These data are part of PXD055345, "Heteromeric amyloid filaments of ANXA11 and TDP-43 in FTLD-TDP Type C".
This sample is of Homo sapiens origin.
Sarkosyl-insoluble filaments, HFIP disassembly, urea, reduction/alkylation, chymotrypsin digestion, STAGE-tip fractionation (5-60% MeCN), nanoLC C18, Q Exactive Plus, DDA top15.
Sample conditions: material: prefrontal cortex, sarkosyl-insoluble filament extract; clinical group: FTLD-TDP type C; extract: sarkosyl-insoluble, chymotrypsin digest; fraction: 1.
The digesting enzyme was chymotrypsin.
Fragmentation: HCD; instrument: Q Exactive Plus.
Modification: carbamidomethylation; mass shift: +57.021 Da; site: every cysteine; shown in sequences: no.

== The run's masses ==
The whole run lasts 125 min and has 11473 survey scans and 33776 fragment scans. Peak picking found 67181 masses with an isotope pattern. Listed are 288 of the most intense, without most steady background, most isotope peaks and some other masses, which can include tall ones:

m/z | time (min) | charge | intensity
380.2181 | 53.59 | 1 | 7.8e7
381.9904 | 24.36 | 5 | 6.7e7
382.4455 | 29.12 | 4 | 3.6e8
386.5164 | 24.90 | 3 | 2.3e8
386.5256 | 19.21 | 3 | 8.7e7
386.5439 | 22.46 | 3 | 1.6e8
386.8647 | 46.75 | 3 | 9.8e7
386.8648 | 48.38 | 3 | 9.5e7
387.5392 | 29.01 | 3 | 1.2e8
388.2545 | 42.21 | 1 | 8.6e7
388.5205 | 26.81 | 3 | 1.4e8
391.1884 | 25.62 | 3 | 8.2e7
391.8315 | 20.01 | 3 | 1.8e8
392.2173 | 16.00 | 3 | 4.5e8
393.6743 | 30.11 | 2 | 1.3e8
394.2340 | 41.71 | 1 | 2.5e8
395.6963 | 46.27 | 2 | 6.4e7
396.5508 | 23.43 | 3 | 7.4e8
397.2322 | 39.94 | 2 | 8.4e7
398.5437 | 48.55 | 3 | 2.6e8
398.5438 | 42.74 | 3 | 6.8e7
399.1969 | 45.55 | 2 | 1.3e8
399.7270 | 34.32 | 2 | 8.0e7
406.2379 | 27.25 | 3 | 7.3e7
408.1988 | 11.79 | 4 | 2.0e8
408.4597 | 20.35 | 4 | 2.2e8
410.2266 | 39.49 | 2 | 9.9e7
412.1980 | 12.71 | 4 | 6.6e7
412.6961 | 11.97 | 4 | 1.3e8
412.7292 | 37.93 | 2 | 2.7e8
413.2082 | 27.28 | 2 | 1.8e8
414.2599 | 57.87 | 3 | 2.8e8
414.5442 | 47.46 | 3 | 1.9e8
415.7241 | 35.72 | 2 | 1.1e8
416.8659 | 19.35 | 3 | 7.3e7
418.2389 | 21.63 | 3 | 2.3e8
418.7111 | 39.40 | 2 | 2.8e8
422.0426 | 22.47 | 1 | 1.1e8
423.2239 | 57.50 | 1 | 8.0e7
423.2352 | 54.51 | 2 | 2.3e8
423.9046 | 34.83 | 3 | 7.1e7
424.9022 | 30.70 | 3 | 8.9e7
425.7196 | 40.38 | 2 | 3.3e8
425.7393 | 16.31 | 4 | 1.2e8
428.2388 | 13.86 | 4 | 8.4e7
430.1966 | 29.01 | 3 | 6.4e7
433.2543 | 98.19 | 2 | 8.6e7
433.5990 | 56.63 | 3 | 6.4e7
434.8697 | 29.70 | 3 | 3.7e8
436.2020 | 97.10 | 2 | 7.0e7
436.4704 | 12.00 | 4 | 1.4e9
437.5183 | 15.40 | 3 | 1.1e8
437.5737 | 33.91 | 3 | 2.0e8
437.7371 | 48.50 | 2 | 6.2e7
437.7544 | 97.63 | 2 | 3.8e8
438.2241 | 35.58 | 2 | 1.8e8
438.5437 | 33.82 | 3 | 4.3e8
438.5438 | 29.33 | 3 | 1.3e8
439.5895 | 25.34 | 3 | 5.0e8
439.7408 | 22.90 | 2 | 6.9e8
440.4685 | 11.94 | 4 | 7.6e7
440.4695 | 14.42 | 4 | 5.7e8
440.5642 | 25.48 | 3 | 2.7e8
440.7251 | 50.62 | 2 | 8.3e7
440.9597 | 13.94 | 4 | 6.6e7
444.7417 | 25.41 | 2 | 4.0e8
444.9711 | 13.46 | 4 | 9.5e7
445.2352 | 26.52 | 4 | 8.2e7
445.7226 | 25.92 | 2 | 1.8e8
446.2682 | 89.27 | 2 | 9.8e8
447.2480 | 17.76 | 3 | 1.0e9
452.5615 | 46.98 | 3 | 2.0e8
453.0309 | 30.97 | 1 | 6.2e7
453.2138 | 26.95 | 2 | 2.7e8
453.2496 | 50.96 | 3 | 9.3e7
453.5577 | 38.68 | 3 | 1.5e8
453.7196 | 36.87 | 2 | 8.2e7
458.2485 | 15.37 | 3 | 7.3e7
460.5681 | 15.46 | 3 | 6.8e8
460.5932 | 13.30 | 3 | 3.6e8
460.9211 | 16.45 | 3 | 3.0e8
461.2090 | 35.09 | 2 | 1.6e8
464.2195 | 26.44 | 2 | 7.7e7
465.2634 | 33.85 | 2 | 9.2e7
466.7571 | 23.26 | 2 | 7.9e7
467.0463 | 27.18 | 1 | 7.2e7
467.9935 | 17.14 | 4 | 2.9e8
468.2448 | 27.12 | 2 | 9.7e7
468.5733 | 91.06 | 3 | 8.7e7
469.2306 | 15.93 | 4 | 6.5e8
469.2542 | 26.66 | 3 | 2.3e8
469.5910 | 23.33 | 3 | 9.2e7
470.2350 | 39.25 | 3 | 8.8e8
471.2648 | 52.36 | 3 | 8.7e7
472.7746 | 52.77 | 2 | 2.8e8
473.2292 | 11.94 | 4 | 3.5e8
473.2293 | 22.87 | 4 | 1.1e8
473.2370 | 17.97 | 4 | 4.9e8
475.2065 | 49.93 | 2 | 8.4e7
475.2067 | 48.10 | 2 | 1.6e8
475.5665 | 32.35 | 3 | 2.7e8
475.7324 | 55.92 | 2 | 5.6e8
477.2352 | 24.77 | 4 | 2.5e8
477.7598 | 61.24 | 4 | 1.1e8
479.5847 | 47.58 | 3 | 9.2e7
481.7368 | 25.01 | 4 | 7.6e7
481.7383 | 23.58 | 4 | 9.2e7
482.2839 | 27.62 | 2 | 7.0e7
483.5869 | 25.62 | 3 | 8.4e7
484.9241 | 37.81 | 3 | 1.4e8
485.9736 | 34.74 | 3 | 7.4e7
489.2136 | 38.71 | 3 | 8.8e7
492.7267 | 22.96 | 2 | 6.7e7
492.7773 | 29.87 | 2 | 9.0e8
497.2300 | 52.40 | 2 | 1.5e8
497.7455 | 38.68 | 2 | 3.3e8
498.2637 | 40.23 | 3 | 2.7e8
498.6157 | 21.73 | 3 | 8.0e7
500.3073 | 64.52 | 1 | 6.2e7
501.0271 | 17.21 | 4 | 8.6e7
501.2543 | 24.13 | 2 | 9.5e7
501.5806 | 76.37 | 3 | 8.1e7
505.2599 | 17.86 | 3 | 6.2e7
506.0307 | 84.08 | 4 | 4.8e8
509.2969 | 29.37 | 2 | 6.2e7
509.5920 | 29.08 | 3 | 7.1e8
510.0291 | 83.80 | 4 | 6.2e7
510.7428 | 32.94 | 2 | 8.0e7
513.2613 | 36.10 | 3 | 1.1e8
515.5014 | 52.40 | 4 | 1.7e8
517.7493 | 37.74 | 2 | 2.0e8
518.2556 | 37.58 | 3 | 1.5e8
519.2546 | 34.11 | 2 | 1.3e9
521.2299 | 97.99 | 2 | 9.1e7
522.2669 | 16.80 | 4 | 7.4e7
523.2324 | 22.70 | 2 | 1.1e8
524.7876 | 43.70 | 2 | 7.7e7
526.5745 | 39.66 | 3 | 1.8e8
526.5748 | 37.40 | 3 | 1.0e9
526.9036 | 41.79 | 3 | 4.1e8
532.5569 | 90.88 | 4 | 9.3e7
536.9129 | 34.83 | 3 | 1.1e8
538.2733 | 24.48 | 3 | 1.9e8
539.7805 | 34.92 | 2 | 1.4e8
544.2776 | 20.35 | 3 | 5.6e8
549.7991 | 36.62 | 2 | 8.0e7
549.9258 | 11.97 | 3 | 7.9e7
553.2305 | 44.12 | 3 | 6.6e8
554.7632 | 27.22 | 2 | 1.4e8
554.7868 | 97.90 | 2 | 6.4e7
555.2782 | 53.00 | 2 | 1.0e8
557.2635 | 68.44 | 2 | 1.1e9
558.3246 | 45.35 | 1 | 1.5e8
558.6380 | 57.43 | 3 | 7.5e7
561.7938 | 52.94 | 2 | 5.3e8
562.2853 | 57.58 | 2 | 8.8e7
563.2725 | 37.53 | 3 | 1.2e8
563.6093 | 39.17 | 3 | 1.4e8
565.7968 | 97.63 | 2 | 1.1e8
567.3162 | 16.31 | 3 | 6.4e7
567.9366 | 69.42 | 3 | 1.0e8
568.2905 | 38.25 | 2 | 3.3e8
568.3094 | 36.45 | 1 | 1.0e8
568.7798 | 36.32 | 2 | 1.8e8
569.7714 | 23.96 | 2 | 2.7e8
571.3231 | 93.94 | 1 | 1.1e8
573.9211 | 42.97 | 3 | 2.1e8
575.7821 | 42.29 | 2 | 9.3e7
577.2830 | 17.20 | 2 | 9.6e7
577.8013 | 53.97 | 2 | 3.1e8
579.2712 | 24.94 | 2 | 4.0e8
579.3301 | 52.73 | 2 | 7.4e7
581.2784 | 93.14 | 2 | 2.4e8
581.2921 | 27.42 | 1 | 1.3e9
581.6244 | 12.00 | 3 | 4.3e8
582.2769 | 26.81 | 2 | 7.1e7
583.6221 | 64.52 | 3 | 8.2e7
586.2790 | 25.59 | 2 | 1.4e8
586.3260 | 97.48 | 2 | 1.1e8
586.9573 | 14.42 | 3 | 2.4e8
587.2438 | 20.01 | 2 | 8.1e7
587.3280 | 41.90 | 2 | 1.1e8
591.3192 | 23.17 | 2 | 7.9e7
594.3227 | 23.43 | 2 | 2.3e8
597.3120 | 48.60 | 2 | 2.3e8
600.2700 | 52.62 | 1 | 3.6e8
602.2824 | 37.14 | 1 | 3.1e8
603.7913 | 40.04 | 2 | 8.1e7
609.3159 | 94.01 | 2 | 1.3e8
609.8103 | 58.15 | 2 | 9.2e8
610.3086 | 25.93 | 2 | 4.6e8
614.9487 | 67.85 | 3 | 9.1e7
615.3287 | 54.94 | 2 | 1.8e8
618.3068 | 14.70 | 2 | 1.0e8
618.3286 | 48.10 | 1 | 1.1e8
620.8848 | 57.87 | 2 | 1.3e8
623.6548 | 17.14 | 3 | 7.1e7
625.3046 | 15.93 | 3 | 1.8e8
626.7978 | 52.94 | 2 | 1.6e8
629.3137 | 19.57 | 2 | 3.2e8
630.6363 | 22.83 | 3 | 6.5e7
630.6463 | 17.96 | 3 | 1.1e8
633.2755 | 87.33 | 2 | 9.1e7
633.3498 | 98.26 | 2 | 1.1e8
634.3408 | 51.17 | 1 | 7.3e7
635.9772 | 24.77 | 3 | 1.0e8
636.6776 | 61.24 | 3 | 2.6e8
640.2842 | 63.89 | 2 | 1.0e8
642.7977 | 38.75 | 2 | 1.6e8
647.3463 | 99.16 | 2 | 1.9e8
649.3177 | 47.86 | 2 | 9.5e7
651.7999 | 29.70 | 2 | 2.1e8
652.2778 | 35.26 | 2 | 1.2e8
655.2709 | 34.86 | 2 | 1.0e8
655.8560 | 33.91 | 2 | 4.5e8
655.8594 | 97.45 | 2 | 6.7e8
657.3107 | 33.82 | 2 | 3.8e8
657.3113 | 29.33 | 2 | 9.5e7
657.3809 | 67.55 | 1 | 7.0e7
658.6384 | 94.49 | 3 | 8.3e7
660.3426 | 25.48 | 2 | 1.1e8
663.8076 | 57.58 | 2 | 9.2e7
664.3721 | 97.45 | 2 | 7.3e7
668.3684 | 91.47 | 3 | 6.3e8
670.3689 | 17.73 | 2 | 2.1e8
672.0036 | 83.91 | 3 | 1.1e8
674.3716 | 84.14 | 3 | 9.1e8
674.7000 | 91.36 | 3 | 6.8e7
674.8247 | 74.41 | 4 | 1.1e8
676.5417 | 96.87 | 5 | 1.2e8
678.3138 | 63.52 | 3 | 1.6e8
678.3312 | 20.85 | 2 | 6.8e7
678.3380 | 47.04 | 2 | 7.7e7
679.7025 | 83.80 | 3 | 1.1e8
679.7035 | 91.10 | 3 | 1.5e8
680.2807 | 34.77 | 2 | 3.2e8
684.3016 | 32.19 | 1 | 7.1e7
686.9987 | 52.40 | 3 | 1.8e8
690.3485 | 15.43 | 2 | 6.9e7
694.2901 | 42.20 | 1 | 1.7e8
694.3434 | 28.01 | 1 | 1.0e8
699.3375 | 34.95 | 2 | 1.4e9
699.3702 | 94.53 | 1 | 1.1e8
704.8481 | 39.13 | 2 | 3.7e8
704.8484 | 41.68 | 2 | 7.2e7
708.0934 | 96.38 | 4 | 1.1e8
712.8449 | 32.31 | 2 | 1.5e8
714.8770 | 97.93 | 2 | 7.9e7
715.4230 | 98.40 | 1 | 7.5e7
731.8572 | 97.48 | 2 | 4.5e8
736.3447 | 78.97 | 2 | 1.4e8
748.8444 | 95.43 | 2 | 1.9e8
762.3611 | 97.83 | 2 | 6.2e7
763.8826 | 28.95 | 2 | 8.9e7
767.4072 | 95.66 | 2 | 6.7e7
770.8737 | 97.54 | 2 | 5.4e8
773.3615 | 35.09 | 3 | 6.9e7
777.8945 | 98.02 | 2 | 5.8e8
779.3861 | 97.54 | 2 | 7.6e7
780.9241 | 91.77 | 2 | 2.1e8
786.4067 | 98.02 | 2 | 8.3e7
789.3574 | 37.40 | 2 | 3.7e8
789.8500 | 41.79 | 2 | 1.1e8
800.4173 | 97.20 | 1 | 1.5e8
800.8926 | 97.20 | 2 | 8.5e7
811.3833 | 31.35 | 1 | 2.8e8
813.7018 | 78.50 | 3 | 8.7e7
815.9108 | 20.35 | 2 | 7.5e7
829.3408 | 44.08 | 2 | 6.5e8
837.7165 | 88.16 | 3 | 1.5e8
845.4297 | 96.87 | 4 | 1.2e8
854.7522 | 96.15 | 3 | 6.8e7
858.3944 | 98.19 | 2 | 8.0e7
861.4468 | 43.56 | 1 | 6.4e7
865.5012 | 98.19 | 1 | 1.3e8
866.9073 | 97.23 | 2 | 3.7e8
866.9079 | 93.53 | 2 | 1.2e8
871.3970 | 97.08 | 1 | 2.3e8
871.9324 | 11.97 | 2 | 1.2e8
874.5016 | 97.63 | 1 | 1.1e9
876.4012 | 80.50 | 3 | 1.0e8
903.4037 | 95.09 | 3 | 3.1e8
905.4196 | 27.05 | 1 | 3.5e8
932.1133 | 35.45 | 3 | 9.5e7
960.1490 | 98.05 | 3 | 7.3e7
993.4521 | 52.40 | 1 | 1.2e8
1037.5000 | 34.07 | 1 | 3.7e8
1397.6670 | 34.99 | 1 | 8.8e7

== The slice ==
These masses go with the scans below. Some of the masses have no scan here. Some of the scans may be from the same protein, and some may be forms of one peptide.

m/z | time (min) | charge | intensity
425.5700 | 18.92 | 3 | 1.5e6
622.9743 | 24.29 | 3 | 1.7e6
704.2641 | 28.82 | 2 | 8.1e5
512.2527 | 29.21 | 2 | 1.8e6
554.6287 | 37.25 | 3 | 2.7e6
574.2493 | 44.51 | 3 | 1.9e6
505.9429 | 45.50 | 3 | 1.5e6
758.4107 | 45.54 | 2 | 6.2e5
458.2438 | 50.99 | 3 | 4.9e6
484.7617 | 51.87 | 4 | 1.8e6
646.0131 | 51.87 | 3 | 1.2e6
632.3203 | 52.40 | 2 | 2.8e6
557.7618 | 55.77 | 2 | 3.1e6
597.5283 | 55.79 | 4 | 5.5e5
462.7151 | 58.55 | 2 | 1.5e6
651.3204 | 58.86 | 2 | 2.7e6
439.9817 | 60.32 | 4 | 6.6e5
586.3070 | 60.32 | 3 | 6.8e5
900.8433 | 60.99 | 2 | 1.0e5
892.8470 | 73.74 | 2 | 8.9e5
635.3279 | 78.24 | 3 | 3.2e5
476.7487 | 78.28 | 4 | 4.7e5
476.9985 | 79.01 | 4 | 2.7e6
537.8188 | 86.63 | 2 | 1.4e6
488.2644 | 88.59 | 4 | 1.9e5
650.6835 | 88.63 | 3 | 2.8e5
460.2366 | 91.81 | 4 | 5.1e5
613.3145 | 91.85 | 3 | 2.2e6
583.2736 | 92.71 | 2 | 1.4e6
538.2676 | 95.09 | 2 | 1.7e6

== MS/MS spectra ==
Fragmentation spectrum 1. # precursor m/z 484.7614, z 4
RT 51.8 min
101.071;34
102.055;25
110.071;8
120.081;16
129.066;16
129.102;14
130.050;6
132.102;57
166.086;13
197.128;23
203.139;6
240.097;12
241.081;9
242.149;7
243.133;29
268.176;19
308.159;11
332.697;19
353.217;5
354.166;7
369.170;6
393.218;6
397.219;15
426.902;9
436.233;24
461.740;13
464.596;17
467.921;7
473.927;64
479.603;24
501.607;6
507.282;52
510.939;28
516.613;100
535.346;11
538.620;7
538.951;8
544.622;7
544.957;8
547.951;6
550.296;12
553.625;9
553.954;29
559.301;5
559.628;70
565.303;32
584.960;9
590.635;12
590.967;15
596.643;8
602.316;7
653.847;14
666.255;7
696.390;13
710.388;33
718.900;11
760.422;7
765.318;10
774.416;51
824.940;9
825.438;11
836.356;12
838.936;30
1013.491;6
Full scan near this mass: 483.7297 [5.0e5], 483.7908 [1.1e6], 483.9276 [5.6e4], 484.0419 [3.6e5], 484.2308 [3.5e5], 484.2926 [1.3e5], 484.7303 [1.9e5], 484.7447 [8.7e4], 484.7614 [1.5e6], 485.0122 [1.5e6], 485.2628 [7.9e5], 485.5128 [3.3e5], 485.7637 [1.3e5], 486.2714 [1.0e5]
Marked peaks:
imm. Q	101.07
imm. E	102.06
imm. H	110.07
y1	132.10
y2-H2O	242.15
y2-NH3	243.13
b4^2+	268.18
b7^3+	308.16
b5^2+	332.70
b9^3+	393.22
b6^2+	397.22
b10^3+	436.23
b7^2+	461.74
b11^3+	473.93
b12^3+	516.61
b4	535.35
b13^3+	559.63
b14^3+	602.32
b10^2+	653.85
b11^2+	710.39
b12^2+	774.42
b13^2+	838.94
Proposed sequence: RKIHEEEVRELQEQL
Conf.: 99%
From: Glial fibrillary acidic protein (GFAP, P14136)

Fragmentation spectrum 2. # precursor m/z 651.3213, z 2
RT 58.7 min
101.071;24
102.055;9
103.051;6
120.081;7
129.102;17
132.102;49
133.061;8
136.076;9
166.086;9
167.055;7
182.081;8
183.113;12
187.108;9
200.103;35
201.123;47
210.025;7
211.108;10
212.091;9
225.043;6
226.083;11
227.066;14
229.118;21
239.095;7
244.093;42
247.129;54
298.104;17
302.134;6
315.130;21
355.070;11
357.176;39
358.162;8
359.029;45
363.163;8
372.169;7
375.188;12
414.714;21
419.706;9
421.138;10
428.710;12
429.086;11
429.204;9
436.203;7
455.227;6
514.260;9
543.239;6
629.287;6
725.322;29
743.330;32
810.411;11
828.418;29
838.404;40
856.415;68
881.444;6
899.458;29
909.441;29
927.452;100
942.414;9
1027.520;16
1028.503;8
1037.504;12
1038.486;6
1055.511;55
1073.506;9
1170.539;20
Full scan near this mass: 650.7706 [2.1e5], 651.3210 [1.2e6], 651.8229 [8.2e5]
Marked peaks:
imm. Q	101.07
a1	102.06
y1	132.10
int. AQ	200.10
a2	201.12
b2-H2O	211.11
b2	229.12
int. QD	244.09
y2	247.13
int. AQD	315.13
y3-H2O	357.18
b3	358.16
b6-H2O^2+	363.16
b6^2+	372.17
y3	375.19
b7-H2O^2+	419.71
b7^2+	428.71
b8-H2O^2+	455.23
b4	514.26
b5	629.29
b6-H2O	725.32
b6	743.33
a7	828.42
b7-H2O	838.40
b7	856.42
a8	899.46
b8-H2O	909.44
b8	927.45
a9	1027.52
b9-H2O	1037.50
b9-NH3	1038.49
b9	1055.51
b10	1170.54
Proposed sequence: EVERDNLAQDL
Conf.: 99%
From: Glial fibrillary acidic protein (GFAP, P14136)

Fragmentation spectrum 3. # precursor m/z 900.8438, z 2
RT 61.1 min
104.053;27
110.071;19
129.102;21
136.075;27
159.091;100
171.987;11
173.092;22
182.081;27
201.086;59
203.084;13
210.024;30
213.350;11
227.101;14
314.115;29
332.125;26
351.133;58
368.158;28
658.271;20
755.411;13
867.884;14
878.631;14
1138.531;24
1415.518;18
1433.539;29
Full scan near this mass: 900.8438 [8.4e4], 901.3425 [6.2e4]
Marked peaks:
imm. M	104.05
imm. H	110.07
imm. Y	136.08
imm. W	159.09
a2	173.09
y1	182.08
b2	201.09
int. AM	203.08
b3-H2O	314.12
b3	332.13
y2	368.16
b13-H2O	1415.52
b13	1433.54
Proposed sequence: EAMASSNM(+15.99)HEAEEWY
Conf.: 90%
From: Glial fibrillary acidic protein (GFAP, P14136)

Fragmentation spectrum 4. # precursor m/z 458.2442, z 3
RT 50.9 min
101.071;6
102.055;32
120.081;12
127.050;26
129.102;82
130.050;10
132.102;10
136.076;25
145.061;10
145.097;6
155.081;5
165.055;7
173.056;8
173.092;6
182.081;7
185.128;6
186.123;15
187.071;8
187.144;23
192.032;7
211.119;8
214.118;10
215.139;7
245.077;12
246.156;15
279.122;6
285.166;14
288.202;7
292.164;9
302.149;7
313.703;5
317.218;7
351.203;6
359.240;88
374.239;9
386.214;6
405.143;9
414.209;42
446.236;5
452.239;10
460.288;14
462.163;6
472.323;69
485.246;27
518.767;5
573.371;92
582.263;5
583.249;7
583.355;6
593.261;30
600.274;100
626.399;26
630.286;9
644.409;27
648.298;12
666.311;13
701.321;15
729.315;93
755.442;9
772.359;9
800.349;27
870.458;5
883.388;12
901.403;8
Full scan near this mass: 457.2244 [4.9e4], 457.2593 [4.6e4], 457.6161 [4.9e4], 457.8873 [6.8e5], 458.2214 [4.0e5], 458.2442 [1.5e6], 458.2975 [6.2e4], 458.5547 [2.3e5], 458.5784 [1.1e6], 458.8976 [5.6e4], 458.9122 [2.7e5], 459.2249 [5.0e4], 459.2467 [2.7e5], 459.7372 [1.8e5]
Marked peaks:
imm. Q	101.07
imm. E	102.06
y1	132.10
int. AT-CO	145.10
int. AT-H2O	155.08
int. AT	173.09
int. LA	185.13
int. AD	187.07
int. TL-CO	187.14
int. TL	215.14
int. DE	245.08
b2	285.17
y2	288.20
y6-H2O^2+	313.70
y3	359.24
a3	386.21
b3	414.21
precursor-H2O^3+	452.24
y4	472.32
b4	485.25
y5	573.37
b5-H2O	582.26
b5-NH3	583.25
b5	600.27
y6-H2O	626.40
y6	644.41
a6	701.32
b6	729.32
y7-H2O	755.44
a7	772.36
b7	800.35
b8-H2O	883.39
b8	901.40
Proposed sequence: RQEADEATLARL
Conf.: 99%
From: Glial fibrillary acidic protein (GFAP, P14136)

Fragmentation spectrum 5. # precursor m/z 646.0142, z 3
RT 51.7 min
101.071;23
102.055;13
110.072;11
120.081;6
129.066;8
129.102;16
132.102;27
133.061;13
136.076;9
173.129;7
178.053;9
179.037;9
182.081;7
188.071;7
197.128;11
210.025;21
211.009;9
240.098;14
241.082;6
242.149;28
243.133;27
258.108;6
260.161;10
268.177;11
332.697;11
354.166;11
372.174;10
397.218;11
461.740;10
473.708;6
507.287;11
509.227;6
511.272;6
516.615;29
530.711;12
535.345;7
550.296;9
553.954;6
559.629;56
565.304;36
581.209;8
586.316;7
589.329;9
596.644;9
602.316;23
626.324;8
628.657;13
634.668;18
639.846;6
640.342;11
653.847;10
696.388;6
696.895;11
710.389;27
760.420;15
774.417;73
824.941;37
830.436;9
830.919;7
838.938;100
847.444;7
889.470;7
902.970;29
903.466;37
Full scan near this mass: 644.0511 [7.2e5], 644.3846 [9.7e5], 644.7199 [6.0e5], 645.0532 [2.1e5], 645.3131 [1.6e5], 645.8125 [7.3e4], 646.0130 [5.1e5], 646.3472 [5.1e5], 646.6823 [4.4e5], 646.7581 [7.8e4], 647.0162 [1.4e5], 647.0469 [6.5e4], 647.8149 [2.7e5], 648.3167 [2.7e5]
Same neutral mass as scan 1, in a different charge state and at about the same time. Shared peaks include scan 1's b5^2+, b6^2+, b7^2+, b10^2+, b11^2+, b12^2+, b13^2+ and y1.
Marked peaks:
imm. Q	101.07
imm. E	102.06
imm. H	110.07
y1	132.10
y2-H2O	242.15
y2-NH3	243.13
y2	260.16
b4^2+	268.18
b5^2+	332.70
y3-NH3	372.17
b6^2+	397.22
b7^2+	461.74
b8^2+	511.27
b4	535.35
b9^2+	589.33
precursor-NH3^3+	640.34
b10^2+	653.85
b11^2+	710.39
b12^2+	774.42
b13^2+	838.94
b14^2+	902.97
b14^2+ M+1	903.47
Proposed sequence: RKIHEEEVRELQEQL
Conf.: 99%
From: Glial fibrillary acidic protein (GFAP, P14136)

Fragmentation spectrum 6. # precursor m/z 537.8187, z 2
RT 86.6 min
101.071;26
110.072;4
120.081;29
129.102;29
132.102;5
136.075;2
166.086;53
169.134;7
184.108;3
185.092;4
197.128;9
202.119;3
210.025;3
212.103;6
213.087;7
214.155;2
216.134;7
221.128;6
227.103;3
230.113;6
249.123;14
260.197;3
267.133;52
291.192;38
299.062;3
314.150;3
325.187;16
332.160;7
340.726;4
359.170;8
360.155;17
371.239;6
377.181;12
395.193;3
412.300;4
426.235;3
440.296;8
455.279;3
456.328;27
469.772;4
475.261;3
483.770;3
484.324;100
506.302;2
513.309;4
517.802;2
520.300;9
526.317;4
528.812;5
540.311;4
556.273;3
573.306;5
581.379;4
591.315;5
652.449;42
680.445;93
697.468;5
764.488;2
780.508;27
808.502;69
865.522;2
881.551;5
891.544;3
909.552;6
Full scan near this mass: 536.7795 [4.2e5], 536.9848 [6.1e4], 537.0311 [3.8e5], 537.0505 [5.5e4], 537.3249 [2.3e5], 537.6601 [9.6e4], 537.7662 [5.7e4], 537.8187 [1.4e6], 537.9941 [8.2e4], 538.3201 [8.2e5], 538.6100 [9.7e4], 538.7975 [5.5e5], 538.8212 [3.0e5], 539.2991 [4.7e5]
Marked peaks:
imm. Q	101.07
imm. F	120.08
y1	166.09
int. PV-CO	169.13
int. PV	197.13
int. QT-CO	202.12
int. QT-H2O	212.10
int. QT	230.11
y2-H2O	249.12
y2	267.13
b5^2+	291.19
int. PVQ	325.19
b6^2+	340.73
b3	371.24
y3-H2O	377.18
y3	395.19
int. PVQT	426.24
b8^2+	455.28
a4	456.33
b4	484.32
precursor-H2O^2+	528.81
y5-H2O	573.31
b5	581.38
y5	591.32
a6	652.45
b6	680.45
a7	780.51
b7	808.50
a8	881.55
b8-H2O	891.54
b8	909.55
Proposed sequence: RITIPVQTF
Conf.: 99%
From: Glial fibrillary acidic protein (GFAP, P14136)

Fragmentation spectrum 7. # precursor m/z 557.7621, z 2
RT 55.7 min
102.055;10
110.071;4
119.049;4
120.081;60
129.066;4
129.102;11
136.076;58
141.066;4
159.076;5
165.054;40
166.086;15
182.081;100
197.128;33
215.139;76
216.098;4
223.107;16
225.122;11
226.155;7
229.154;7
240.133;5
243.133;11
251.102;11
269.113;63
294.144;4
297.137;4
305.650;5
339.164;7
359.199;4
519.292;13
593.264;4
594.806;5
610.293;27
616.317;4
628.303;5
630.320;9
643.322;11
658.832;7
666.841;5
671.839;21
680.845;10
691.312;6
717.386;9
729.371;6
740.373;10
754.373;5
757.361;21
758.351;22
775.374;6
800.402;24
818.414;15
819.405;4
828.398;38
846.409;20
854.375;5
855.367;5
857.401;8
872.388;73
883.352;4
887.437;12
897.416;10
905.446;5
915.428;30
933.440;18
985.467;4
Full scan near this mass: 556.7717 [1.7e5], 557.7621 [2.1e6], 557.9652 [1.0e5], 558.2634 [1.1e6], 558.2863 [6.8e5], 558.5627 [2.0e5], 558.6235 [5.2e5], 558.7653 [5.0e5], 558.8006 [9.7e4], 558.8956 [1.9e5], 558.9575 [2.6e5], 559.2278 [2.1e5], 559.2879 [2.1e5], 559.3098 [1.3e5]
Marked peaks:
a1	102.06
imm. F	120.08
imm. Y	136.08
int. AS-H2O	141.07
int. AS	159.08
y1	182.08
a2	215.14
b2-H2O	225.12
b2	243.13
y2-H2O	251.10
y2	269.11
b5-H2O^2+	305.65
b3-H2O	339.16
b5-H2O	610.29
b5	628.30
y5	643.32
b6-H2O	757.36
y6	758.35
b6	775.37
a7	818.41
b7-H2O	828.40
b7	846.41
y7-H2O	854.38
y7-NH3	855.37
y7	872.39
a8	905.45
b8-H2O	915.43
b8	933.44
y8	985.47
Proposed sequence: ELNDRFASY
Conf.: 99%
From: Glial fibrillary acidic protein (GFAP, P14136)

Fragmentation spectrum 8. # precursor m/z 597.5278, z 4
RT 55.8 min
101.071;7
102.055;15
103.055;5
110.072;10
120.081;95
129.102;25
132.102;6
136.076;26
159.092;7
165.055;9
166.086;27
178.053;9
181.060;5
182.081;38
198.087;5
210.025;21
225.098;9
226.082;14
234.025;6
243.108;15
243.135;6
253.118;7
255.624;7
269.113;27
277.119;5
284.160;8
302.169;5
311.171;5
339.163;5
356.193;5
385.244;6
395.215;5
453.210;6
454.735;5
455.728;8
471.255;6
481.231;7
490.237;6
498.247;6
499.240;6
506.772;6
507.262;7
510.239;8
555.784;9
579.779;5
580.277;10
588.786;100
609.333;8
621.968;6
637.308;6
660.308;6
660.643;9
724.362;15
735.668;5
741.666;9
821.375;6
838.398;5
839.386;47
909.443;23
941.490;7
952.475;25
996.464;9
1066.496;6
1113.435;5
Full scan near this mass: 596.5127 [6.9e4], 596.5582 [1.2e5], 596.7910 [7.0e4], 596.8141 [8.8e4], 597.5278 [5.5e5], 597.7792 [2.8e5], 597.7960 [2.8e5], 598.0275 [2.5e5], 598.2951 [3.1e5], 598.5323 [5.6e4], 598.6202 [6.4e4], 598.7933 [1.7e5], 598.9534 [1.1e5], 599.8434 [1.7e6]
Marked peaks:
imm. E	102.06
imm. H	110.07
imm. F	120.08
imm. Y	136.08
y1	166.09
b4^2+	255.62
b3	395.22
b9^2+	455.73
b10-H2O^2+	490.24
b10^2+	499.24
b4	510.24
b11^2+	555.78
b17^3+	621.97
b12^2+	637.31
b18^3+	660.31
b18^3+ M+1	660.64
Proposed sequence: TRHN(+0.98)GTGGKSIYGEKFEDENF
Conf.: 90%
From: Peptidyl-prolyl cis-trans isomerase A (PPIA, P62937)

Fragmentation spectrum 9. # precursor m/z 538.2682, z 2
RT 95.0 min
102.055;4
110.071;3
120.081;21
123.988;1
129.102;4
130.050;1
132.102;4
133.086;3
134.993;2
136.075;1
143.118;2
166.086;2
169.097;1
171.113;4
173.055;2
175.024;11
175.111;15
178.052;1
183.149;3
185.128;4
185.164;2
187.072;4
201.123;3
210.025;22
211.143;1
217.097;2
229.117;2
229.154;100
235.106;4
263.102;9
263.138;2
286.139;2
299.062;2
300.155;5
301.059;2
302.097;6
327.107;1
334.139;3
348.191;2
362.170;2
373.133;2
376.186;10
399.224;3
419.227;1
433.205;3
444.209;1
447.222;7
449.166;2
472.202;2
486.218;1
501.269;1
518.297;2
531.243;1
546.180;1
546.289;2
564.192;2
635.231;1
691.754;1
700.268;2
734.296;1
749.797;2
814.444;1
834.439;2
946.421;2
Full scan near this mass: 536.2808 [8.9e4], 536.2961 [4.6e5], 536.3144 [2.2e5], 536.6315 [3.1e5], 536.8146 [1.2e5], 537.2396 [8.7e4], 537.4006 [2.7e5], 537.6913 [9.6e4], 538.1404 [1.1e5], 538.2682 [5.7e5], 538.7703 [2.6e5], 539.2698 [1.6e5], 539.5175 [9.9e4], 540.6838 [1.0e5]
Marked peaks:
imm. E	102.06
imm. F	120.08
y1	132.10
int. AV-CO	143.12
int. AV	171.11
int. DG	173.06
int. IA	185.13
int. GE	187.07
int. DI-CO	201.12
y2-H2O	211.14
int. DI	229.12
y2	229.15
a2	235.11
b2	263.10
int. AVD	286.14
int. DIA	300.16
int. DGE	302.10
a3	348.19
b3	376.19
int. DIAV	399.22
a4	419.23
b4	447.22
a5	518.30
b5	546.29
Proposed sequence: FDIAVDGEPL
Conf.: 99%
From: Peptidyl-prolyl cis-trans isomerase A (PPIA, P62937)

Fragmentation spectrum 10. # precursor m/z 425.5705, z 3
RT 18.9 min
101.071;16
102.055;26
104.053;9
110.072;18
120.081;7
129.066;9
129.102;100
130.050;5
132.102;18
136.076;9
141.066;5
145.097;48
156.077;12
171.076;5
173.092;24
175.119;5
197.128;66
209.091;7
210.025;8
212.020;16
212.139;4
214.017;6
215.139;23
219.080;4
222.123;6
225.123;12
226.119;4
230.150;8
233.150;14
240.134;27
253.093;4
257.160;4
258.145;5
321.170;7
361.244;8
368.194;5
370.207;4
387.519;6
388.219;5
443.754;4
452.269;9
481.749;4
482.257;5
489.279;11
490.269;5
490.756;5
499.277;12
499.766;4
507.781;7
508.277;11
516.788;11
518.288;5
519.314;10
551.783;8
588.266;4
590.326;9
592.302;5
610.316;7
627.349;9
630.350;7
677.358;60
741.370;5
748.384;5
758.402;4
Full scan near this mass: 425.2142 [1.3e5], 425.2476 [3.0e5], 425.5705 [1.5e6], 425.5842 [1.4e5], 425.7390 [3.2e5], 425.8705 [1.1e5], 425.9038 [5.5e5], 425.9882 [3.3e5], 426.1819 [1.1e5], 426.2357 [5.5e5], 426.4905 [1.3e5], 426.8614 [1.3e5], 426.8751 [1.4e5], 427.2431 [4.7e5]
Marked peaks:
imm. Q	101.07
a1	102.06
y1	132.10
a2	215.14
b2-H2O	225.12
y2	233.15
y3	361.24
y7^2+	388.22
y8-NH3^2+	443.75
y8^2+	452.27
b4-H2O	482.26
y9-H2O^2+	507.78
y9-NH3^2+	508.28
y9^2+	516.79
y5	519.31
b5-H2O	610.32
y6-NH3	630.35
y7-NH3	758.40
Proposed sequence: ELEKQQGTKTL
Conf.: 99%
From: IQ motif and SEC7 domain-containing protein 3 (IQSEC3, Q9UPP2)

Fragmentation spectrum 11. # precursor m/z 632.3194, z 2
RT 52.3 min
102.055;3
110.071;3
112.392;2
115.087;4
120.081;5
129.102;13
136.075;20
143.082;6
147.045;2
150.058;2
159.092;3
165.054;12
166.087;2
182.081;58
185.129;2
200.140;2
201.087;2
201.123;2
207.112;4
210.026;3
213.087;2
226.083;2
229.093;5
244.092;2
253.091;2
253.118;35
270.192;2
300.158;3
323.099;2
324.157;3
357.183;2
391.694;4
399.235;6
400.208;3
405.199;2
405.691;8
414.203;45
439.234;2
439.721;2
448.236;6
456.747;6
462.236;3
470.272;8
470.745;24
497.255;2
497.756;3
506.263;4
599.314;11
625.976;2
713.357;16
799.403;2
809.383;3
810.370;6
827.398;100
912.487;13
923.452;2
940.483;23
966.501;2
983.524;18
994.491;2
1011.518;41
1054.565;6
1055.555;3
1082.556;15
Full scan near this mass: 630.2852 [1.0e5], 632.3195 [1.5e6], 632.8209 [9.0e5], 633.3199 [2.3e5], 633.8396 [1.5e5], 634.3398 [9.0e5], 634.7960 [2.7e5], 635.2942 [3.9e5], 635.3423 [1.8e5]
Marked peaks:
imm. E	102.06
int. AA-CO	115.09
imm. Y	136.08
int. AA	143.08
y1	182.08
int. LA	185.13
int. EA	201.09
int. EN-H2O	226.08
int. NN	229.09
int. EN	244.09
y2	253.12
b2	270.19
b5^2+	300.16
y3	324.16
b6^2+	357.18
b3	399.24
b7-H2O^2+	405.20
b7-NH3^2+	405.69
b7^2+	414.20
b8-NH3^2+	462.24
b4	470.27
b8^2+	470.75
b9-H2O^2+	497.26
b9^2+	506.26
b5	599.31
b6	713.36
a7	799.40
b7-H2O	809.38
b7-NH3	810.37
b7	827.40
a8	912.49
b8-NH3	923.45
b8	940.48
a9	983.52
b9-NH3	994.49
b9	1011.52
a10	1054.57
b10	1082.56
Proposed sequence: RLEAENNLAAY
Conf.: 99%
From: Glial fibrillary acidic protein (GFAP, P14136)

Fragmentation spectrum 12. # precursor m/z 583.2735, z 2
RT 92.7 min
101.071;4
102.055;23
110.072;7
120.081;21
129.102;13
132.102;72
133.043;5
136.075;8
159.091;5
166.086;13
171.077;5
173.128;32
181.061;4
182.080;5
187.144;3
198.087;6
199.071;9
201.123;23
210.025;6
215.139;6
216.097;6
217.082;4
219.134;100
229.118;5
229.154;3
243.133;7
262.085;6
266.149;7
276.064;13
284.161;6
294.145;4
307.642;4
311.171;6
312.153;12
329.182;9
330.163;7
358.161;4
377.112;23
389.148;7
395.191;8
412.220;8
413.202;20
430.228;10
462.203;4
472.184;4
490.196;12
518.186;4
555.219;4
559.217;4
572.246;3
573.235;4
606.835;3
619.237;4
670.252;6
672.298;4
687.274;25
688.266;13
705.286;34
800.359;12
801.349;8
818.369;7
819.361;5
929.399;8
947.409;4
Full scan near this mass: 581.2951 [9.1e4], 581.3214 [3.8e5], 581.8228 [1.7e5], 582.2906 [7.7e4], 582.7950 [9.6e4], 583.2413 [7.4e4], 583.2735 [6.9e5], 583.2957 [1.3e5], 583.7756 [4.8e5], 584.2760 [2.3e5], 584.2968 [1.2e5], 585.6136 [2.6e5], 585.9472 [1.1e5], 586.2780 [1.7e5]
Marked peaks:
a1	101.07
imm. E	102.06
y1	132.10
imm. C(cam)	133.04
int. LT-CO	187.14
b2-H2O	198.09
b2-NH3	199.07
y2-H2O	201.12
int. LT	215.14
b2	216.10
int. ES	217.08
y2	219.13
int. DL	229.12
int. LE	243.13
int. TC	262.09
int. CD	276.06
b3-H2O	311.17
b3-NH3	312.15
b3	329.18
y3-H2O	330.16
int. DLE	358.16
int. TCD	377.11
int. CDL	389.15
b4-H2O	412.22
b4-NH3	413.20
b4	430.23
int. SLTC	462.20
int. LTCD	490.20
int. CDLE	518.19
b5-H2O	572.25
b5-NH3	573.24
b6-H2O	687.27
b6	705.29
b7-H2O	800.36
b7-NH3	801.35
b7	818.37
y7-H2O	819.36
b8-H2O	929.40
b8	947.41
Proposed sequence: QSLTCDLESL
Conf.: 99%
From: Glial fibrillary acidic protein (GFAP, P14136)

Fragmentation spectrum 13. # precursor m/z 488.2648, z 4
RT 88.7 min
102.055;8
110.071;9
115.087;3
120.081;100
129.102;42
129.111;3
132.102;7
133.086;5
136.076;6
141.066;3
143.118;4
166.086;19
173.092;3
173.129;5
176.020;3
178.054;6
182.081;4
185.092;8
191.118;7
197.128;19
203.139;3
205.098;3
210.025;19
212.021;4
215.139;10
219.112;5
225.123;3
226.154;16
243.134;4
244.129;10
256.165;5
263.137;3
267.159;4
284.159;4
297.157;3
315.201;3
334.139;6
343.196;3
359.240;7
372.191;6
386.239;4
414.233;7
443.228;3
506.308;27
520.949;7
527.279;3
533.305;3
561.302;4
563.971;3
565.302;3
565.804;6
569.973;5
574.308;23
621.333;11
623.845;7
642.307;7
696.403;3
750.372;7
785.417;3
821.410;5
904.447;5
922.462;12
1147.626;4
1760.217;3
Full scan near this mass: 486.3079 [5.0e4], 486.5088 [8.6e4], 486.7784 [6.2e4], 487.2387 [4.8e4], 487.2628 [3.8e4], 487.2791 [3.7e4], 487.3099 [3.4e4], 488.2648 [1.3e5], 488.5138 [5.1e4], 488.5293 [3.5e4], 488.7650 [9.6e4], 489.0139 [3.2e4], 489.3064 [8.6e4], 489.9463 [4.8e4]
Marked peaks:
a1	102.06
imm. F	120.08
y1	132.10
int. TA	173.09
int. FA-CO	191.12
int. VP	197.13
y2	203.14
a2	215.14
int. FA	219.11
b2-H2O	225.12
int. PK	226.15
b2	243.13
int. DK	244.13
int. FAD	334.14
int. DKV	343.20
y3	359.24
b3-H2O	372.19
int. ADKV	414.23
b4-H2O	443.23
y4	506.31
y14^3+	520.95
int. PKTAE	527.28
y10-H2O^2+	565.30
y15^3+	569.97
y10^2+	574.31
y5	621.33
y11^2+	623.85
int. PKTAEN(+0.98)	642.31
y6	750.37
b7-H2O	785.42
y7	821.41
y8-H2O	904.45
y8	922.46
Proposed sequence: ELFADKVPKTAEN(+0.98)FRAL
Conf.: 99%
From: Peptidyl-prolyl cis-trans isomerase A (PPIA, P62937)

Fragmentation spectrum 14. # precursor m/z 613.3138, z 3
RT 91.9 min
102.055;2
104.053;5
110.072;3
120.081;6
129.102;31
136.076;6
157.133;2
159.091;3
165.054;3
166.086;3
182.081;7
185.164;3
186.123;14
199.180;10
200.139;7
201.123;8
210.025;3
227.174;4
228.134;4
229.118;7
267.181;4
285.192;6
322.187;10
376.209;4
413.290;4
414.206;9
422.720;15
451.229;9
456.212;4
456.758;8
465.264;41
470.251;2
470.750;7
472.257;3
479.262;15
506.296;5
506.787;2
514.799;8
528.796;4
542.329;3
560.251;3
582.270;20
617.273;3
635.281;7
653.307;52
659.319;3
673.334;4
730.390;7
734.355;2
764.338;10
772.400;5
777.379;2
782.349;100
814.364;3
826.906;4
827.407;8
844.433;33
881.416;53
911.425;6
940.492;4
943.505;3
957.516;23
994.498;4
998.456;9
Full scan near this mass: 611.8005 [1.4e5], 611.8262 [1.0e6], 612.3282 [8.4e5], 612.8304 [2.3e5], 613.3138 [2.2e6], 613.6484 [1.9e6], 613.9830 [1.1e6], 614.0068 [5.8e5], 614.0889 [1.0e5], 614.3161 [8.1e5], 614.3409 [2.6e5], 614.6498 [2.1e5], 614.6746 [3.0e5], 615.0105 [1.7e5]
Marked peaks:
imm. E	102.06
imm. M	104.05
imm. F	120.08
y1	166.09
b2	186.12
int. NI-CO	200.14
int. VE-CO	201.12
int. NI	228.13
int. VE	229.12
b3-H2O	267.18
b3	285.19
y2	322.19
b4	413.29
b8-NH3^2+	414.21
b8^2+	422.72
y3	451.23
b9-H2O^2+	470.25
b9-NH3^2+	470.75
b9^2+	479.26
b10^2+	528.80
b5	542.33
y4	582.27
y5	653.31
b7	730.39
y6-H2O	764.34
y13^2+	777.38
y6	782.35
y14^2+	826.91
b8-NH3	827.41
b8	844.43
y7	881.42
b9-NH3	940.49
b9	957.52
y8	994.50
Proposed sequence: GKVKEGMNIVEAMERF
Conf.: 99%
From: Peptidyl-prolyl cis-trans isomerase A (PPIA, P62937)

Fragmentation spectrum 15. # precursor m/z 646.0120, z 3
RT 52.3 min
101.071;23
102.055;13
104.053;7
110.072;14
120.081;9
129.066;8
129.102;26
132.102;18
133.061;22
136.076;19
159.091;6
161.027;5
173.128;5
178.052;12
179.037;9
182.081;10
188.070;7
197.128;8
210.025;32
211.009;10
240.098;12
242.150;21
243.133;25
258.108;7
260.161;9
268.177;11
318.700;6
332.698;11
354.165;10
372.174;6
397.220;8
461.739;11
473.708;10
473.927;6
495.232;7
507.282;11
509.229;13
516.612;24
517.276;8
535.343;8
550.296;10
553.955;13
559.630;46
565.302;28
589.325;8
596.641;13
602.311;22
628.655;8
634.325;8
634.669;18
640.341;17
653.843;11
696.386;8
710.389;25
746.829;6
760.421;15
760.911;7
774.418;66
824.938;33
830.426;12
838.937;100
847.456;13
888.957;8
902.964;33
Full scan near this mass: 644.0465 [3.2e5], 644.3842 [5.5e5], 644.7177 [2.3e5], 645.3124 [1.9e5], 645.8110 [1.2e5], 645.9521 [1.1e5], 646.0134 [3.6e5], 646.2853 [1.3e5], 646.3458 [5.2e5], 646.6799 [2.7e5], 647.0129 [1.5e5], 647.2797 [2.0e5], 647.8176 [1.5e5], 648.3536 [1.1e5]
The same neutral mass as scan 1, in a different charge state and at about the same time. The peaks in common include that scan's b5^2+, b6^2+, b7^2+, b10^2+, b11^2+, b12^2+, b13^2+ and y1.
Marked peaks:
imm. Q	101.07
imm. E	102.06
imm. H	110.07
y1	132.10
y2-H2O	242.15
y2-NH3	243.13
y2	260.16
b4^2+	268.18
b5^2+	332.70
y3-NH3	372.17
b6^2+	397.22
b7^2+	461.74
b4	535.34
b9^2+	589.33
precursor-NH3^3+	640.34
b10^2+	653.84
b11^2+	710.39
b12^2+	774.42
b13-NH3^2+	830.43
b13^2+	838.94
b14^2+	902.96
Proposed sequence: RKIHEEEVRELQEQL
Conf.: 99%
From: Glial fibrillary acidic protein (GFAP, P14136)

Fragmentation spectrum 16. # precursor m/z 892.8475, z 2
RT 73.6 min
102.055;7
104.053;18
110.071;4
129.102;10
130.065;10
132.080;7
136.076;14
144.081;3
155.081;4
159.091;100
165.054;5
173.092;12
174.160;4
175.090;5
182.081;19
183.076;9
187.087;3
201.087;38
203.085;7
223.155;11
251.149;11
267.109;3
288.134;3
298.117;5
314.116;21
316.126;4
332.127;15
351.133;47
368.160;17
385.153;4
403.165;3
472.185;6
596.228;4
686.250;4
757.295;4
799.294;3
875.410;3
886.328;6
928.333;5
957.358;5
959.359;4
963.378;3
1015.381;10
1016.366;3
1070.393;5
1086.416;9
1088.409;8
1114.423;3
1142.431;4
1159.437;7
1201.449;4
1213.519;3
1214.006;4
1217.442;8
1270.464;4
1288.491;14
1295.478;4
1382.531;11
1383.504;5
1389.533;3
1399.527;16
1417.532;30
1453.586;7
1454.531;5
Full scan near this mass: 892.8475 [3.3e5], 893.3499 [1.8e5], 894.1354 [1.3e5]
Compared with scan 3, this peptide measures about 15.99 Da lighter. Shared peaks include scan 3's b2, b3, y1 and y2. Moved by the same mass: that scan's b13 to 1417.53.
Marked peaks:
a1	102.06
imm. M	104.05
imm. H	110.07
imm. Y	136.08
imm. W	159.09
a2	173.09
int. AM-CO	175.09
y1	182.08
b2-H2O	183.08
b2	201.09
int. AM	203.09
int. HE	267.11
int. EW-CO	288.13
int. EW-H2O	298.12
b3-H2O	314.12
int. EW	316.13
b3	332.13
y2	368.16
b4-H2O	385.15
b4	403.17
b5-H2O	472.19
y9-NH3^2+	596.23
y7	963.38
b10-H2O	1070.39
b10	1088.41
b11-NH3	1142.43
b12	1288.49
y11	1382.53
a13	1389.53
b13-H2O	1399.53
b13	1417.53
Proposed sequence: EAMASSNMHEAEEWY
Conf.: 99%
From: Glial fibrillary acidic protein (GFAP, P14136)

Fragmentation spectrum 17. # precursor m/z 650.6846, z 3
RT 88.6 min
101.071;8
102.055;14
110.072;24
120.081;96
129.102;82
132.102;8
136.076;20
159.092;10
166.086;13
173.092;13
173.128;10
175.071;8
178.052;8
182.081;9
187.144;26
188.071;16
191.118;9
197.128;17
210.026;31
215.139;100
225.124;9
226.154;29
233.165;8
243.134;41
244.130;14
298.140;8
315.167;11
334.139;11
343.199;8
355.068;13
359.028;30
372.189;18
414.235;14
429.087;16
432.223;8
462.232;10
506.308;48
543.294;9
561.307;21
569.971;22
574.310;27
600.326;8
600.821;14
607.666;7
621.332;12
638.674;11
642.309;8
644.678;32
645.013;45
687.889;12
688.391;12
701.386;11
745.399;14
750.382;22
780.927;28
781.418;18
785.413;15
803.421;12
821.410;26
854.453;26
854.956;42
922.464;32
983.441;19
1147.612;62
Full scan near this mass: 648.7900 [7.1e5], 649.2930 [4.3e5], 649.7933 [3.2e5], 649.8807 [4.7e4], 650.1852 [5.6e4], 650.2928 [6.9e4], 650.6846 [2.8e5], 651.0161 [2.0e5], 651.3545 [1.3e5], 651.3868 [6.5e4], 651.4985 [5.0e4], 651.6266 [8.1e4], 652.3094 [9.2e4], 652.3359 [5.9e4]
The same neutral mass as scan 13, in a different charge state and at about the same time. Recurring here: that scan's y1, y4, y5, y6, y7, y8, y10^2+ and y15^3+.
Marked peaks:
a1	102.06
imm. F	120.08
y1	132.10
int. TA	173.09
int. VP	197.13
a2	215.14
b2-H2O	225.12
int. PK	226.15
b2	243.13
int. DK	244.13
int. ADK	315.17
int. FAD	334.14
int. DKV	343.20
b3-H2O	372.19
int. ADKV	414.24
int. FADK	462.23
y4	506.31
y15^3+	569.97
y10^2+	574.31
y16^3+	607.67
y5	621.33
int. PKTAEN(+0.98)	642.31
precursor-H2O^3+	644.68
precursor-NH3^3+	645.01
y12^2+	687.89
y12^2+ M+1	688.39
y13^2+	745.40
y6	750.38
y14^2+	780.93
b7-H2O	785.41
b7	803.42
y7	821.41
y15^2+	854.45
y15^2+ M+1	854.96
y8	922.46
y10	1147.61
Proposed sequence: ELFADKVPKTAEN(+0.98)FRAL
Conf.: 99%
From: Peptidyl-prolyl cis-trans isomerase A (PPIA, P62937)

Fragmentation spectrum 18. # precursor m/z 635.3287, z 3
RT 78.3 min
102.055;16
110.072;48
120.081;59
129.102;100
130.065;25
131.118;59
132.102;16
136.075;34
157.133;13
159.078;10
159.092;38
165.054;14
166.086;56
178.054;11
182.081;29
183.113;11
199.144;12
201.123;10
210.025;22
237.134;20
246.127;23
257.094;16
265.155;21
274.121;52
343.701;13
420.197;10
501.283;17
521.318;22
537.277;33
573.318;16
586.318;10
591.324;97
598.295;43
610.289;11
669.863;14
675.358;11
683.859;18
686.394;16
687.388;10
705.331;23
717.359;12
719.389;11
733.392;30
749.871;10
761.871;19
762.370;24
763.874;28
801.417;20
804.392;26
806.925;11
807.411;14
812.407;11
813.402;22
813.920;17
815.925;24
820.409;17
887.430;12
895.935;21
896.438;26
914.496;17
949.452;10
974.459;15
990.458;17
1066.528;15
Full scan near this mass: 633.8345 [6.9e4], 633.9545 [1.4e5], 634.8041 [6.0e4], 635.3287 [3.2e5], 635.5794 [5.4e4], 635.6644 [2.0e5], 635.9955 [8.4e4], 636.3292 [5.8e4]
Marked peaks:
imm. E	102.06
imm. H	110.07
imm. F	120.08
imm. W	159.09
y1	166.09
a2	246.13
y2	265.16
b2	274.12
y6^2+	343.70
y4	501.28
b6	675.36
y6	686.39
b13-H2O^2+	761.87
b13-NH3^2+	762.37
y7	801.42
b7	804.39
y14-H2O^2+	806.93
y14-NH3^2+	807.41
y14^2+	815.93
b14^2+	820.41
y15-NH3^2+	887.43
y15^2+	895.94
y15^2+ M+1	896.44
y8	914.50
b8	990.46
Proposed sequence: ICTAKTEWLDGKHVVF
Conf.: 99%
From: Peptidyl-prolyl cis-trans isomerase A (PPIA, P62937)

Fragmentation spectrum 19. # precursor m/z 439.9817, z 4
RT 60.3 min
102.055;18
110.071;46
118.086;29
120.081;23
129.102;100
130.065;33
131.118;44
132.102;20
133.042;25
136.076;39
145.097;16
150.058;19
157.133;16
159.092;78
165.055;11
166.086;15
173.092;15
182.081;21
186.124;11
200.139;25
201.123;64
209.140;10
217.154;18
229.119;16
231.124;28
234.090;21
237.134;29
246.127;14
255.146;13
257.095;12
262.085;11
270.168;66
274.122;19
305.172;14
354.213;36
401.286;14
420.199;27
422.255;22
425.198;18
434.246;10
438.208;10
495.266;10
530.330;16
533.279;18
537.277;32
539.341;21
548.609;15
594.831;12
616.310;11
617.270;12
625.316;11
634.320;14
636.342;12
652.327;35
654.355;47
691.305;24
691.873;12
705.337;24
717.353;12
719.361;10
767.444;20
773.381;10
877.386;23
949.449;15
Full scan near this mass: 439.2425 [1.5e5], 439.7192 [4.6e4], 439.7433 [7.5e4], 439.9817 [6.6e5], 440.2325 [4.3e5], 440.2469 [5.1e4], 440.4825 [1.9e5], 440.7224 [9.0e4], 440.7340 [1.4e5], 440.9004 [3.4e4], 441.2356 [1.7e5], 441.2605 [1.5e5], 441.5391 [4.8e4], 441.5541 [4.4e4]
Compared with scan 18, the neutral mass is about 147.07 Da lighter. Recurring here: scan 18's b2. Shifted by that mass, divided by the ion's charge: that scan's y2 to 118.09 (y1 here), y4 to 354.21 (y3 here), y6^2+ to 270.17 (y5^2+ here), y7 to 654.36 (y6 here), y8 to 767.44 (y7 here).
Marked peaks:
imm. E	102.06
imm. H	110.07
y1	118.09
imm. C(cam)	133.04
imm. W	159.09
y2	217.15
a2	246.13
y5^2+	270.17
b2	274.12
y3	354.21
int. DGKH	438.21
y13^3+	495.27
y14^3+	548.61
y6-H2O	636.34
y6	654.36
y12^2+	691.87
y7	767.44
Proposed sequence: ICTAKTEWLDGKHVV
Conf.: 99%
From: Peptidyl-prolyl cis-trans isomerase A (PPIA, P62937)

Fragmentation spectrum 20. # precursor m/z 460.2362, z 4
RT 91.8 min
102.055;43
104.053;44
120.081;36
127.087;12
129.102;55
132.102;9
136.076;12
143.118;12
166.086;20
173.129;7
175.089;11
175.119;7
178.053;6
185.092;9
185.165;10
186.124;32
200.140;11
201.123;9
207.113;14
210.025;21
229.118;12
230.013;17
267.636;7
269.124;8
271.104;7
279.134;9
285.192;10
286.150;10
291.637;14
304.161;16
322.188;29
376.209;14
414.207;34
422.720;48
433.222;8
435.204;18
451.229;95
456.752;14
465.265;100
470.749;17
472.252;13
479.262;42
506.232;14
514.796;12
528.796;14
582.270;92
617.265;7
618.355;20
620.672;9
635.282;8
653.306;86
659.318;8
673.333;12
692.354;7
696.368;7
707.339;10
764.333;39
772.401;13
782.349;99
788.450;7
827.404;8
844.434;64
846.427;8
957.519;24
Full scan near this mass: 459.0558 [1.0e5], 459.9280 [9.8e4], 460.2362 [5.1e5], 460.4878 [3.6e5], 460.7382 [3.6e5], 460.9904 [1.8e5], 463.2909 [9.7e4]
The same neutral mass as scan 14, at another charge and at about the same time. Recurring here: scan 14's b9^2+, b10^2+, y1, y2, y3, y4, y5 and y6.
Marked peaks:
imm. E	102.06
imm. M	104.05
imm. F	120.08
y1	166.09
b2	186.12
int. VE-CO	201.12
int. VE	229.12
b3	285.19
int. ER	286.15
y4^2+	291.64
y2	322.19
b8-NH3^2+	414.21
b8^2+	422.72
y3-H2O	433.22
y3	451.23
b9-NH3^2+	470.75
b9^2+	479.26
b10^2+	528.80
y4	582.27
y5	653.31
y6-H2O	764.33
y6	782.35
b8-NH3	827.40
b8	844.43
b9	957.52
Proposed sequence: GKVKEGMNIVEAMERF
Conf.: 99%
From: Peptidyl-prolyl cis-trans isomerase A (PPIA, P62937)

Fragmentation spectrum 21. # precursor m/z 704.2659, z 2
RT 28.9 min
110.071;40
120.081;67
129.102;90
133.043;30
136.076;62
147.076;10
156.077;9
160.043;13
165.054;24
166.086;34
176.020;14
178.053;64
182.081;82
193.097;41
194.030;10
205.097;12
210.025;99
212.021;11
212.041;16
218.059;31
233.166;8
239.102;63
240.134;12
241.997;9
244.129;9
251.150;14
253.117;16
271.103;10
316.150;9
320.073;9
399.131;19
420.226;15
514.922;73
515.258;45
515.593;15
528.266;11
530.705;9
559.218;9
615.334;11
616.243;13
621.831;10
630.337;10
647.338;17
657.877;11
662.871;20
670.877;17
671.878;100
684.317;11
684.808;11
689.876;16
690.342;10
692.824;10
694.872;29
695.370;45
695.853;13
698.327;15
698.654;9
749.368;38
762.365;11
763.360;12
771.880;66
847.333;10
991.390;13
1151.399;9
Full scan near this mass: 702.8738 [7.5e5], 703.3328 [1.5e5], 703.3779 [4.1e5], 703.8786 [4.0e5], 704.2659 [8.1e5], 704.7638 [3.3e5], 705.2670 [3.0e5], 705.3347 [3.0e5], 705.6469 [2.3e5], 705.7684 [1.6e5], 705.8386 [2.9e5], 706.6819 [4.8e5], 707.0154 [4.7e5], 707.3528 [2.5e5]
Marked peaks:
imm. F	120.08
imm. C(cam)	133.04
imm. Y	136.08
y1	182.08
b2	205.10
y2	239.10
y3	399.13
b8-H2O	559.22
b9-H2O	616.24
b12-H2O	847.33
b14-H2O	991.39
b15-H2O	1151.40
Proposed sequence: FGGGGSGGGSSGSGCGY
Conf.: 90%
From: Loricrin (LORICRIN, P23490)

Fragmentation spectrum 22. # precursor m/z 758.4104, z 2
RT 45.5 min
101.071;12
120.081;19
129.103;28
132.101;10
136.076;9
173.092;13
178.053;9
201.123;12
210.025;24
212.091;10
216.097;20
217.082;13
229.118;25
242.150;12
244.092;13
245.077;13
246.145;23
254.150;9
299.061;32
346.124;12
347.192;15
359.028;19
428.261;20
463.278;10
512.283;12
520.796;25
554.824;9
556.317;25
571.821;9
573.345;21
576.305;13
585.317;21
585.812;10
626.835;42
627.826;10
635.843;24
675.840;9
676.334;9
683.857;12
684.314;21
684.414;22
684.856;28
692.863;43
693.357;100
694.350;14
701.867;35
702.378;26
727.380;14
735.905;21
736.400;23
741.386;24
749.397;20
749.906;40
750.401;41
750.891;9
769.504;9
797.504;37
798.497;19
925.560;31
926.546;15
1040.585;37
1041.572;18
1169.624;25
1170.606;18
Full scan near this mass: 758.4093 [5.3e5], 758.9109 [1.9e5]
Marked peaks:
imm. Q	101.07
y1	132.10
b2	173.09
int. TV	201.12
int. TN	216.10
int. DE-CO	217.08
y2-NH3	229.12
int. LQ	242.15
int. QD	244.09
int. DE	245.08
y2	246.15
b3-H2O	254.15
int. DET	346.12
y3	347.19
b4	428.26
b8^2+	463.28
b9-NH3^2+	512.28
b9^2+	520.80
b5	556.32
b10-H2O^2+	576.31
b10^2+	585.32
b11-H2O^2+	626.84
b11^2+	635.84
b12-H2O^2+	683.86
b6	684.41
b12^2+	692.86
precursor-H2O^2+	749.40
a7	769.50
b7	797.50
b8	925.56
b9	1040.59
b10	1169.62
Proposed sequence: ATVRQKLQDETNL
Conf.: 99%
From: Glial fibrillary acidic protein (GFAP, P14136)

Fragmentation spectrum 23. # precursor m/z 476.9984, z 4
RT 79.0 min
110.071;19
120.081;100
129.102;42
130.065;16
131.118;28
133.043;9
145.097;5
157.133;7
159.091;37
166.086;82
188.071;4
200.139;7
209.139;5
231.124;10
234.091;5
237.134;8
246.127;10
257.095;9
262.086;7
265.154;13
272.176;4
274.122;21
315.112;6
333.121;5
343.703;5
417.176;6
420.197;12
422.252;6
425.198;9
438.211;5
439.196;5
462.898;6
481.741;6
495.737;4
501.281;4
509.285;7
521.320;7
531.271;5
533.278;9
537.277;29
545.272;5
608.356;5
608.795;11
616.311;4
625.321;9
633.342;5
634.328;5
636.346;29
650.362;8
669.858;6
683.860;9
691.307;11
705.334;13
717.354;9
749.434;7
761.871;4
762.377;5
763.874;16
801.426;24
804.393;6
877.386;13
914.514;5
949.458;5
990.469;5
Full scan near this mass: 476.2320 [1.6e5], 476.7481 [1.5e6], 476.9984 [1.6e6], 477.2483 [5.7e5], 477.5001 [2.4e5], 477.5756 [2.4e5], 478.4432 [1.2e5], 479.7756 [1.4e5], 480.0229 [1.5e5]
Marked peaks:
imm. H	110.07
imm. F	120.08
imm. C(cam)	133.04
imm. W	159.09
y1	166.09
int. AK	200.14
int. HV-CO	209.14
int. CT-CO	234.09
int. HV	237.13
a2	246.13
int. CT	262.09
y2	265.15
b2	274.12
int. CTA-H2O	315.11
int. CTA	333.12
y6^2+	343.70
int. TEW	417.18
int. GKHV	422.25
int. DGKH	438.21
b8^2+	495.74
y4	501.28
int. KTEW	545.27
b13-H2O^2+	761.87
b13-NH3^2+	762.38
y7	801.43
b7	804.39
y8	914.51
b8	990.47
Proposed sequence: ICTAKTEWLDGKHVVF selected as M+1
Conf.: 99%
From: Peptidyl-prolyl cis-trans isomerase A (PPIA, P62937)

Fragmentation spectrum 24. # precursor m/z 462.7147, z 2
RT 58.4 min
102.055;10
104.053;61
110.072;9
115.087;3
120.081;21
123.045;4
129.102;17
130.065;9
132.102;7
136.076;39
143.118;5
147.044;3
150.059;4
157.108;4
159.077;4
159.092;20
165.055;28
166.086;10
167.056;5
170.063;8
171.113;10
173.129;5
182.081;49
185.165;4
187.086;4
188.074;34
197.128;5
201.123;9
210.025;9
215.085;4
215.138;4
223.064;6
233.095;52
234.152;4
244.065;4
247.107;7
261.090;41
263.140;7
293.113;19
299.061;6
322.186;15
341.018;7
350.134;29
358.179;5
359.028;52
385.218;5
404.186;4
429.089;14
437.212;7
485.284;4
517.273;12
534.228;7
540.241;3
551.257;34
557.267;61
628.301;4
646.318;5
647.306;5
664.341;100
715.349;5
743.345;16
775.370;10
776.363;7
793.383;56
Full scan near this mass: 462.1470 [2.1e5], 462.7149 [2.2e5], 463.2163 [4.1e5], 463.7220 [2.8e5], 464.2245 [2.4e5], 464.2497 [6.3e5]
Marked peaks:
imm. E	102.06
imm. M	104.05
imm. F	120.08
y1	166.09
a2	233.10
b2	261.09
y2	322.19
y3	437.21
y4-NH3	534.23
y4	551.26
y5	664.34
y6-H2O	775.37
y6-NH3	776.36
y6	793.38
Proposed sequence: MELNDRF
Conf.: 99%
From: Glial fibrillary acidic protein (GFAP, P14136)

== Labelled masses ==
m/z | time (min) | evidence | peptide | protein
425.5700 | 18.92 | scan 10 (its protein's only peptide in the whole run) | ELEKQQGTKTL | IQSEC3 (rests on one peptide)
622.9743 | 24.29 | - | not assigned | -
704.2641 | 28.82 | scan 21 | FGGGGSGGGSSGSGCGY | LORICRIN
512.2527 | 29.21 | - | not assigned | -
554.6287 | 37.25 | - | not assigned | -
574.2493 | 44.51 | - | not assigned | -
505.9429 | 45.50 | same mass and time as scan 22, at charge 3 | ATVRQKLQDETNL | GFAP
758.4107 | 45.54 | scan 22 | ATVRQKLQDETNL | GFAP
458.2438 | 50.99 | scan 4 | RQEADEATLARL | GFAP
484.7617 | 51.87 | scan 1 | RKIHEEEVRELQEQL | GFAP
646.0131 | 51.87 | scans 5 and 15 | RKIHEEEVRELQEQL | GFAP
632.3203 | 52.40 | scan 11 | RLEAENNLAAY | GFAP
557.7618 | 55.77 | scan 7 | ELNDRFASY | GFAP
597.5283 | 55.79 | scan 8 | TRHN(+0.98)GTGGKSIYGEKFEDENF | PPIA
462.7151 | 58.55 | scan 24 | MELNDRF | GFAP
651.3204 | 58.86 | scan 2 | EVERDNLAQDL | GFAP
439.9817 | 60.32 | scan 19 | ICTAKTEWLDGKHVV | PPIA
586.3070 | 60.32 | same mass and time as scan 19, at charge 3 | ICTAKTEWLDGKHVV | PPIA
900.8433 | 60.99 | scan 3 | EAMASSNM(+15.99)HEAEEWY | GFAP
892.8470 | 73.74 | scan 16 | EAMASSNMHEAEEWY | GFAP
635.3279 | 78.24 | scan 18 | ICTAKTEWLDGKHVVF | PPIA
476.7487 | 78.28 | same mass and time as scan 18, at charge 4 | ICTAKTEWLDGKHVVF | PPIA
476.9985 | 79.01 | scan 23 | ICTAKTEWLDGKHVVF selected as M+1 | PPIA
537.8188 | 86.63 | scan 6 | RITIPVQTF | GFAP
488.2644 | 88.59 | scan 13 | ELFADKVPKTAEN(+0.98)FRAL | PPIA
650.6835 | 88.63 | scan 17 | ELFADKVPKTAEN(+0.98)FRAL | PPIA
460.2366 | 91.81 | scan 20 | GKVKEGMNIVEAMERF | PPIA
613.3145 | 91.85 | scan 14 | GKVKEGMNIVEAMERF | PPIA
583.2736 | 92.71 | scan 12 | QSLTCDLESL | GFAP
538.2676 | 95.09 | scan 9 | FDIAVDGEPL | PPIA

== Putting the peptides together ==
- Scans 1, 2, 3, 4, 5, 6, 7, 11, 12, 15, 16, 22 and 24: 10 peptides of Glial fibrillary acidic protein (GFAP, P14136). These scans cover residues 74-83, 138-184, 201-215, 243-257, 290-299 and 376-384 of its 432 residues.
- Scans 8, 9, 13, 14, 17, 18, 19, 20 and 23: 6 peptides of Peptidyl-prolyl cis-trans isomerase A (PPIA, P62937). These scans cover residues 8-17, 23-39, 68-88 and 114-145 of its 165 residues.